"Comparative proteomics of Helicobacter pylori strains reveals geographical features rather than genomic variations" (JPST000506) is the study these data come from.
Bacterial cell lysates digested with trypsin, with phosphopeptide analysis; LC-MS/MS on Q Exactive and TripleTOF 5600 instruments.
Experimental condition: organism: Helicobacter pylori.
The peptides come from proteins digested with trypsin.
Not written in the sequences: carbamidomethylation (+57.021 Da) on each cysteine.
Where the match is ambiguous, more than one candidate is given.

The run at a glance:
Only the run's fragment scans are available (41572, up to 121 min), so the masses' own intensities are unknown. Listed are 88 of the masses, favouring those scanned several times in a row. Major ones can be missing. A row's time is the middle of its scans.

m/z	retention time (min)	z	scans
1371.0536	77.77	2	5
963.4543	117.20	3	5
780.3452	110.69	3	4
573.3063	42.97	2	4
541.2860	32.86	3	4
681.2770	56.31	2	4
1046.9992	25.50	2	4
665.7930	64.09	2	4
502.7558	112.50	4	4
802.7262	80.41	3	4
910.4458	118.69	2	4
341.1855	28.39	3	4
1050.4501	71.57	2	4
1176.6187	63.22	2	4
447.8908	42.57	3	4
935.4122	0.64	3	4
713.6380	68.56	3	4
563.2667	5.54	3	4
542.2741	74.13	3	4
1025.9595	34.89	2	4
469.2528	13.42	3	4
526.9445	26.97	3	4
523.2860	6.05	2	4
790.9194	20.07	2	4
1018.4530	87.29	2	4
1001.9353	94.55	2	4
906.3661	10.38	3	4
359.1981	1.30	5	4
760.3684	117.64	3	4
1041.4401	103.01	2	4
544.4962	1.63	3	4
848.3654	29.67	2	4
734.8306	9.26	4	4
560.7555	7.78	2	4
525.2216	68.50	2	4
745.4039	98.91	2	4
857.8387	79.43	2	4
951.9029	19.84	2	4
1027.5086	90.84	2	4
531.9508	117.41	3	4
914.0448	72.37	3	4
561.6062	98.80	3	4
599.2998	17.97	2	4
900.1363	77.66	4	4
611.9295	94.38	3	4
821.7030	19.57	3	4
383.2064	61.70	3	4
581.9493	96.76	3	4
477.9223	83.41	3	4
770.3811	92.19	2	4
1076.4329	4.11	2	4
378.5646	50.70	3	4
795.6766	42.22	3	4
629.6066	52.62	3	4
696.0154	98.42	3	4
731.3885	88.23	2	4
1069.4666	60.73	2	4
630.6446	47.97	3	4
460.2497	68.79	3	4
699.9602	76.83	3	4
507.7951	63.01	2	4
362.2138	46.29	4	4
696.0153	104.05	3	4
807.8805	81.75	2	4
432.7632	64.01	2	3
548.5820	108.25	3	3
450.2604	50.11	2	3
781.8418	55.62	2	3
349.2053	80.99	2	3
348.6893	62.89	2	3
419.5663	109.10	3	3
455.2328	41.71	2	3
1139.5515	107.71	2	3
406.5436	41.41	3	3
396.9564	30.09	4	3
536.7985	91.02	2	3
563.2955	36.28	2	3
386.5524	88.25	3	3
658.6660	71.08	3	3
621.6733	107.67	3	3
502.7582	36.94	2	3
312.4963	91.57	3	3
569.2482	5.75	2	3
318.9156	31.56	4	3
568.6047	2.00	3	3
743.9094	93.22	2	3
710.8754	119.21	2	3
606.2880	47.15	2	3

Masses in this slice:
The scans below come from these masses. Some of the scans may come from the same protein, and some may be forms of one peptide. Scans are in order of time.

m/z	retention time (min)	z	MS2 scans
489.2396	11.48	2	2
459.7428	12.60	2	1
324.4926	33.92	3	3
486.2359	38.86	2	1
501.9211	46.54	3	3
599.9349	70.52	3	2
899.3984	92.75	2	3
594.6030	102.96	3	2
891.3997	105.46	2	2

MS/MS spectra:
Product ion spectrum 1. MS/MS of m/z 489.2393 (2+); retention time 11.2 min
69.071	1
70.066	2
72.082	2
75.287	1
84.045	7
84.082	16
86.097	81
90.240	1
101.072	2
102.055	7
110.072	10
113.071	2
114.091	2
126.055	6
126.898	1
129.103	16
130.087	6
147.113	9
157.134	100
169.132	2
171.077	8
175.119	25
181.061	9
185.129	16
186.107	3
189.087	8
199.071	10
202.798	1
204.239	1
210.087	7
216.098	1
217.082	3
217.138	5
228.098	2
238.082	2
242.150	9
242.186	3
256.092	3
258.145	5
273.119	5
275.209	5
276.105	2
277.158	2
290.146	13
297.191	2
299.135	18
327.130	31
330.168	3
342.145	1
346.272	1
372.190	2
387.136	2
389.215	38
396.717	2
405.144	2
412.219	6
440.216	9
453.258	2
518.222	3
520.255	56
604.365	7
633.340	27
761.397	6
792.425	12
First choice: ESGALMVDR [99%]
Assignments: 175.119 = y1, 290.146 = y2, 389.215 = y3, 520.255 = y4, 633.340 = y5, 761.397 = y7, 217.082 = b2, 273.119 = y2-NH3, 372.190 = y3-NH3, 199.071 = b2-H2O, 256.092 = b3-H2O, 327.130 = b4-H2O, 440.216 = b5-H2O, 102.055 = a1, 189.087 = a2, 157.134 = int AL-CO, 185.129 = int AL, 216.098 = int SGA, 242.150 = int GAL, 72.082 = V immonium, 84.045 = E-H2O immonium, 86.097 = L/I immonium

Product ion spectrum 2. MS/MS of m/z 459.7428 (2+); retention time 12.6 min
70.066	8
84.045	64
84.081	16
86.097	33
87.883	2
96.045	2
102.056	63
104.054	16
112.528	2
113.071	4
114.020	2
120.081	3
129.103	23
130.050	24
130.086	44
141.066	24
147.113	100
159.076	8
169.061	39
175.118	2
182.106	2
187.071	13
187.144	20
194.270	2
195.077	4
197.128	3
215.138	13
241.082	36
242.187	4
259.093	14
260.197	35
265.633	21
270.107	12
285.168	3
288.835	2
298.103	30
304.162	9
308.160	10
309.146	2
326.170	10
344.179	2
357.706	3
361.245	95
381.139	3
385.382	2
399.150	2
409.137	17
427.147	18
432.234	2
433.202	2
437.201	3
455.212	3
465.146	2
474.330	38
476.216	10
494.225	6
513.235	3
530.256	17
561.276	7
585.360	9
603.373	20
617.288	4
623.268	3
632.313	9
First choice: EGEEITIK [99%]
Assignments: 147.113 = y1, 260.197 = y2, 361.245 = y3, 474.330 = y4, 603.373 = y5, 187.071 = b2, 129.103 = y1-H2O, 130.086 = y1-NH3, 242.187 = y2-H2O, 585.360 = y5-H2O, 357.706 = y6-H2O²⁺, 169.061 = b2-H2O, 298.103 = b3-H2O, 427.147 = b4-H2O, 102.056 = a1, 159.076 = a2, 187.144 = int IT-CO, 197.128 = int IT-H2O, 215.138 = int IT, 241.082 = int EE-H2O, 259.093 = int EE, 84.045 = E-H2O immonium, 84.081 = K-NH3 immonium, 86.097 = L/I immonium
Probably co-isolated: RQFEAMSPEER (3+), giving 175.118 = y1, 285.168 = b2, 304.162 = y2, 432.234 = b3, 433.202 = y3, 530.256 = y4, 561.276 = b4, 617.288 = y5, 632.313 = b5

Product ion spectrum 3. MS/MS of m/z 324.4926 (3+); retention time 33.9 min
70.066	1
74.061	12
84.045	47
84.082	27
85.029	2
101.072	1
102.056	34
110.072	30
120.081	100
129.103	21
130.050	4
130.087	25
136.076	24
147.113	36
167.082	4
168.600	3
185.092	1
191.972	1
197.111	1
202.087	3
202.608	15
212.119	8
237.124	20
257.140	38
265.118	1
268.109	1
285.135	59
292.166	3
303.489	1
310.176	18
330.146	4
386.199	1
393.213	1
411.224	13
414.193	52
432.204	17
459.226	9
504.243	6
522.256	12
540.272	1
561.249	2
First choice: HFFETYK [99%]
Assignments: 147.113 = y1, 74.061 = y1²⁺, 310.176 = y2, 411.224 = y3, 540.272 = y4, 285.135 = b2, 432.204 = b3, 561.249 = b4, 129.103 = y1-H2O, 130.087 = y1-NH3, 292.166 = y2-H2O, 393.213 = y3-H2O, 197.111 = y3-H2O²⁺, 522.256 = y4-H2O, 414.193 = b3-H2O, 257.140 = a2, 237.124 = int TY-CO, 265.118 = int TY, 84.045 = E-H2O immonium, 84.082 = K-NH3 immonium, 102.056 = E immonium, 110.072 = H immonium, 120.081 = F immonium, 136.076 = Y immonium

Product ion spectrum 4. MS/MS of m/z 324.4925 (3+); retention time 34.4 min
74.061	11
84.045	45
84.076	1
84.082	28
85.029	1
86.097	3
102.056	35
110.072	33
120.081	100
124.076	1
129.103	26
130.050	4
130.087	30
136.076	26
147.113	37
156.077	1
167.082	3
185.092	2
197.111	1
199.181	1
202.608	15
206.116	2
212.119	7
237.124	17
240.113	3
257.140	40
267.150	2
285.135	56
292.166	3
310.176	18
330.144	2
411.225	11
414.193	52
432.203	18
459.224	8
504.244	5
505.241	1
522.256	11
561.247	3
Same precursor as scan 3. Shared peaks include that scan's b2, b3, b4, y1, y1²⁺, y2 and y3.
First choice: HFFETYK [98%]
Assignments: 147.113 = y1, 74.061 = y1²⁺, 310.176 = y2, 411.225 = y3, 206.116 = y3²⁺, 285.135 = b2, 432.203 = b3, 561.247 = b4, 129.103 = y1-H2O, 130.087 = y1-NH3, 292.166 = y2-H2O, 197.111 = y3-H2O²⁺, 522.256 = y4-H2O, 414.193 = b3-H2O, 257.140 = a2, 84.045 = E-H2O immonium, 84.082 = K-NH3 immonium, 102.056 = E immonium, 110.072 = H immonium, 120.081 = F immonium, 136.076 = Y immonium

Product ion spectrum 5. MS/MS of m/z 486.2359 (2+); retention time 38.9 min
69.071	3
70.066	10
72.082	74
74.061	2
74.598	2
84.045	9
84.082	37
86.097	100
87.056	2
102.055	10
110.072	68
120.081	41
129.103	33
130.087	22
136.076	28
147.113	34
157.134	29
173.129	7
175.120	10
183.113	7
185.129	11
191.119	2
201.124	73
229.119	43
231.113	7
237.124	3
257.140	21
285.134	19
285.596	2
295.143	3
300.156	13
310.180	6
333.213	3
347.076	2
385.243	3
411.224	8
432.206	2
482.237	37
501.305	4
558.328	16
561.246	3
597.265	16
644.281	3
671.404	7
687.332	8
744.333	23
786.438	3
The same neutral mass as scan 3, in a different charge state, but 5 min later. Shared peaks include that scan's b2, b3, b4, y1, y2 and y3.
First choice: HFFETYK [99%]
Assignments: 147.113 = y1, 310.180 = y2, 411.224 = y3, 687.332 = y5, 285.134 = b2, 432.206 = b3, 561.246 = b4, 129.103 = y1-H2O, 130.087 = y1-NH3, 644.281 = b5-H2O, 257.140 = a2, 74.061 = T immonium, 84.045 = E-H2O immonium, 84.082 = K-NH3 immonium, 102.055 = E immonium, 110.072 = H immonium, 120.081 = F immonium, 136.076 = Y immonium
Probably co-isolated: IADIGPASVK (2+), giving 185.129 = b2, 300.156 = b3, 333.213 = y3, 501.305 = y5, 558.328 = y6, 786.438 = y8

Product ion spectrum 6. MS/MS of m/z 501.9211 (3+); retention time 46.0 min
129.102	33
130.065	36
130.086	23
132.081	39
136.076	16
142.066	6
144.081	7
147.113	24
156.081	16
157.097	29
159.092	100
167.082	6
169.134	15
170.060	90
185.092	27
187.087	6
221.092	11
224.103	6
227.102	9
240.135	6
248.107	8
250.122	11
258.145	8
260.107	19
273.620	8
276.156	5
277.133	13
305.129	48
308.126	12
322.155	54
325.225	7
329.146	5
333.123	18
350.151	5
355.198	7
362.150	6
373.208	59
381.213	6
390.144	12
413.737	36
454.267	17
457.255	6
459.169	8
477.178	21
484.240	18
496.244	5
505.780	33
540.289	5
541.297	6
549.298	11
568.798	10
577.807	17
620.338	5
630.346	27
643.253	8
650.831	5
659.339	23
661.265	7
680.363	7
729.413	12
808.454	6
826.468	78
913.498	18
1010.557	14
First choice: WYGSPSPVKEPEK [99%]
Assignments: 147.113 = y1, 276.156 = y2, 373.208 = y3, 630.346 = y5, 729.413 = y6, 826.468 = y7, 413.737 = y7²⁺, 913.498 = y8, 457.255 = y8²⁺, 1010.557 = y9, 505.780 = y9²⁺, 549.298 = y10²⁺, 577.807 = y11²⁺, 659.339 = y12²⁺, 350.151 = b2, 129.102 = y1-H2O, 130.086 = y1-NH3, 258.145 = y2-H2O, 355.198 = y3-H2O, 484.240 = y4-H2O, 808.454 = y7-H2O, 540.289 = y10-H2O²⁺, 568.798 = y11-H2O²⁺, 650.831 = y12-NH3²⁺, 322.155 = a2, 496.244 = prec-NH3³⁺, 157.097 = int SP-CO, 167.082 = int SP-H2O, 185.092 = int SP, 221.092 = int YG, 227.102 = int EP, 308.126 = int YGS, 325.225 = int PVK, 329.146 = int GSPS, 381.213 = int PSPV, 454.267 = int PVKE, 680.363 = int PVKEPE, 136.076 = Y immonium, 159.092 = W immonium

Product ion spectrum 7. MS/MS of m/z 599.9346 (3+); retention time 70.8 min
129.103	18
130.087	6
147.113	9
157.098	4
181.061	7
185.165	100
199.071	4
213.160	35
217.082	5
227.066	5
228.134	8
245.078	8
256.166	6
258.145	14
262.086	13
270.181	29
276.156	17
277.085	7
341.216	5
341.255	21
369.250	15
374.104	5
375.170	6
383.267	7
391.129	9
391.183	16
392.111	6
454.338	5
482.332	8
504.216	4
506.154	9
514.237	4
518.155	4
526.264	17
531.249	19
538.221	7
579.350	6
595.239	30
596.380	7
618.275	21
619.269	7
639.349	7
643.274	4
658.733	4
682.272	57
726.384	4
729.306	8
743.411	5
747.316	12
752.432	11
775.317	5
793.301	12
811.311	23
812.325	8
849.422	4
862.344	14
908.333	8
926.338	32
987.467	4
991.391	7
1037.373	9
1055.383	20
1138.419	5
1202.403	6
First choice: LVGVLNM(ox)EDESGM(ox)DEK [99%]
Assignments: 147.113 = y1, 276.156 = y2, 391.183 = y3, 538.221 = y4, 595.239 = y5, 682.272 = y6, 811.311 = y7, 926.338 = y8, 1055.383 = y9, 1202.403 = y10, 658.733 = y11²⁺, 213.160 = b2, 270.181 = b3, 369.250 = b4, 482.332 = b5, 596.380 = b6, 743.411 = b7, 129.103 = y1-H2O, 130.087 = y1-NH3, 258.145 = y2-H2O, 618.275 = y6-CH4SO, 747.316 = y7-CH4SO, 793.301 = y7-H2O, 862.344 = y8-CH4SO, 908.333 = y8-H2O, 991.391 = y9-CH4SO, 1037.373 = y9-H2O, 1138.419 = y10-CH4SO, 579.350 = b6-NH3, 726.384 = b7-NH3, 185.165 = a2, 341.255 = a4, 454.338 = a5, 157.098 = int VG, 199.071 = int ES-H2O, 217.082 = int ES, 227.066 = int ED-H2O, 228.134 = int LN, 245.078 = int ED, 256.166 = int VGV, 262.086 = int NM(ox), 277.085 = int M(ox)E, 374.104 = int M(ox)ED-H2O, 375.170 = int LNM(ox), 391.129 = int NM(ox)E, 392.111 = int M(ox)ED, 504.216 = int LNM(ox)E, 506.154 = int NM(ox)ED

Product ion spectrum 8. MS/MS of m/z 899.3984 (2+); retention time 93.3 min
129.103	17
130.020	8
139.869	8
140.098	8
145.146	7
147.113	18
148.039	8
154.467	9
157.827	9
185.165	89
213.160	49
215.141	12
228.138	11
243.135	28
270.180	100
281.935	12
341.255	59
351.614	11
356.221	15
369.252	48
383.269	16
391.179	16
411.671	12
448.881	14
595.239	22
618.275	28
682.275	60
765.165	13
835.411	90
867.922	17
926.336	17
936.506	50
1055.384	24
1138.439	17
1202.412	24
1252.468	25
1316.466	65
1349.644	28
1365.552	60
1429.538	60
The same neutral mass as scan 7, in a different charge state, but 22 min later. The peaks in common include scan 7's b4, y1, y3, y5, y6, y8, y9 and y10.
First choice: LVGVLNM(ox)EDESGM(ox)DEK [99%]
Assignments: 147.113 = y1, 391.179 = y3, 595.239 = y5, 682.275 = y6, 926.336 = y8, 1055.384 = y9, 1202.412 = y10, 1316.466 = y11, 1429.538 = y12, 213.160 = b2, 270.180 = b3, 369.252 = b4, 129.103 = y1-H2O, 618.275 = y6-CH4SO, 1252.468 = y11-CH4SO, 1365.552 = y12-CH4SO, 185.165 = a2, 341.255 = a4

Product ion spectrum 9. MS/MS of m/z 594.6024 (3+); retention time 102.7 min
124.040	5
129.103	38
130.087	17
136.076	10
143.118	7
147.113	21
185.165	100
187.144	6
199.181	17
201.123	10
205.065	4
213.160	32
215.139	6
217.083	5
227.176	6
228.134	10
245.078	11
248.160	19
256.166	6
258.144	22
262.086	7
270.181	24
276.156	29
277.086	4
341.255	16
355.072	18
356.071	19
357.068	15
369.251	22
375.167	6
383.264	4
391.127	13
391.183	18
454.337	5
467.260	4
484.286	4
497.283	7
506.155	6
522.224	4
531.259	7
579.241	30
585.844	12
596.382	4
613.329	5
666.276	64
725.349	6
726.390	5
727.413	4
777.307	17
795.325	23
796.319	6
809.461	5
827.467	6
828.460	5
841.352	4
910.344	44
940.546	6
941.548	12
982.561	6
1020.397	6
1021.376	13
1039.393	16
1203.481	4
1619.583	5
Relative to scan 7, the neutral mass is about 16.00 Da lighter. Recurring here: scan 7's b2, b3, b4, b6, y1, y2 and y3. Shifted by that mass: that scan's y4 to 522.224, y5 to 579.241, y6 to 666.276, y7 to 795.325, y8 to 910.344.
First choice: LVGVLNM(ox)EDESGMDEK [99%]
Assignments: 147.113 = y1, 276.156 = y2, 391.183 = y3, 522.224 = y4, 579.241 = y5, 666.276 = y6, 795.325 = y7, 910.344 = y8, 1039.393 = y9, 213.160 = b2, 270.181 = b3, 369.251 = b4, 596.382 = b6, 129.103 = y1-H2O, 130.087 = y1-NH3, 258.144 = y2-H2O, 777.307 = y7-H2O, 1021.376 = y9-H2O, 726.390 = b7-NH3, 185.165 = a2, 341.255 = a4, 217.083 = int ES, 228.134 = int LN, 245.078 = int ED, 256.166 = int VGV, 262.086 = int NM(ox), 277.086 = int M(ox)E, 375.167 = int LNM(ox), 391.127 = int NM(ox)E, 506.155 = int NM(ox)ED

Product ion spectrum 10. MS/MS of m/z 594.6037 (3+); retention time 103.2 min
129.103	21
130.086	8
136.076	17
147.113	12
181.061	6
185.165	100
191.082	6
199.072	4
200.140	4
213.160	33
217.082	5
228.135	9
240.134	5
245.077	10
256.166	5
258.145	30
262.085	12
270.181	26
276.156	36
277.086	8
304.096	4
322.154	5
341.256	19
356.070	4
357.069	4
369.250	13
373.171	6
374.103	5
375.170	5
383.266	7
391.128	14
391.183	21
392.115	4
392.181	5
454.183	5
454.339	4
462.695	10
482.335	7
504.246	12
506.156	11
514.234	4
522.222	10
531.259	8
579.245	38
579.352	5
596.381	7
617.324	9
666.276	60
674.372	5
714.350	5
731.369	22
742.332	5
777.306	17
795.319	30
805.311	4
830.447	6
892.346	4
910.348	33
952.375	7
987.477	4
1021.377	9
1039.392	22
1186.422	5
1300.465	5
Same precursor as scan 9. Shared peaks include that scan's y2, y3, y4, y5, y6, y7, y8 and y9.
First choice: LVGVLNM(ox)EDESGMDEK [99%]
Assignments: 147.113 = y1, 276.156 = y2, 391.183 = y3, 522.222 = y4, 579.245 = y5, 666.276 = y6, 795.319 = y7, 910.348 = y8, 1039.392 = y9, 1186.422 = y10, 1300.465 = y11, 213.160 = b2, 270.181 = b3, 369.250 = b4, 482.335 = b5, 596.381 = b6, 987.477 = b9, 129.103 = y1-H2O, 130.086 = y1-NH3, 258.145 = y2-H2O, 373.171 = y3-H2O, 777.306 = y7-H2O, 1021.377 = y9-H2O, 579.352 = b6-NH3, 185.165 = a2, 341.256 = a4, 454.339 = a5, 199.072 = int ES-H2O, 200.140 = int LN-CO, 217.082 = int ES, 228.135 = int LN, 245.077 = int ED, 256.166 = int VGV, 262.085 = int NM(ox), 277.086 = int M(ox)E, 304.096 = int GMD, 374.103 = int M(ox)ED-H2O, 375.170 = int LNM(ox), 391.128 = int NM(ox)E, 392.115 = int M(ox)ED, 506.156 = int NM(ox)ED

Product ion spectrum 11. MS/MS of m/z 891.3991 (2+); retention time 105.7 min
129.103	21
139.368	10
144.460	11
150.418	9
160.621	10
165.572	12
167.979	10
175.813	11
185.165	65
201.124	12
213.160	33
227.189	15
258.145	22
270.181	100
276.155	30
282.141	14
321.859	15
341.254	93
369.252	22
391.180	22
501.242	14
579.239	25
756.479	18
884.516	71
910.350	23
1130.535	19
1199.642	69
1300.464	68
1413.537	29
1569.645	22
The same neutral mass as scan 9, at another charge, but 3 min later. Recurring here: that scan's b2, b3, b4, y2, y3, y5 and y8.
First choice: LVGVLNM(ox)EDESGMDEK [99%]
Assignments: 276.155 = y2, 391.180 = y3, 579.239 = y5, 910.350 = y8, 1300.464 = y11, 1413.537 = y12, 1569.645 = y14, 213.160 = b2, 270.181 = b3, 369.252 = b4, 129.103 = y1-H2O, 258.145 = y2-H2O, 185.165 = a2, 341.254 = a4

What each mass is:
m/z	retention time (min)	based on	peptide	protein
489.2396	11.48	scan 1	ESGALMVDR	ppa
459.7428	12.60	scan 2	EGEEITIK	icd
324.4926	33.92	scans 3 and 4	HFFETYK	ppa
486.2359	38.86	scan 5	HFFETYK	ppa
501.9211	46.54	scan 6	WYGSPSPVKEPEK	icd (or a close relative)
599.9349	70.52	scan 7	LVGVLNM(ox)EDESGM(ox)DEK	ppa
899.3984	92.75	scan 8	LVGVLNM(ox)EDESGM(ox)DEK	ppa
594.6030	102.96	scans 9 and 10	LVGVLNM(ox)EDESGMDEK	ppa
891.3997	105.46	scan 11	LVGVLNM(ox)EDESGMDEK	ppa

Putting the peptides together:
- Scans 1, 3, 4, 5, 7, 8, 9, 10 and 11: 3 peptides of Inorganic pyrophosphatase (ppa, P56153). These scans cover residues 34-42, 88-103 and 135-141 of its 173 residues.
- Scans 2 and 6: 2 peptides of Isocitrate dehydrogenase [NADP] (icd, P56063). These scans cover residues 13-20 and 143-155 of its 425 residues. 1 of the peptides could also come from a close relative.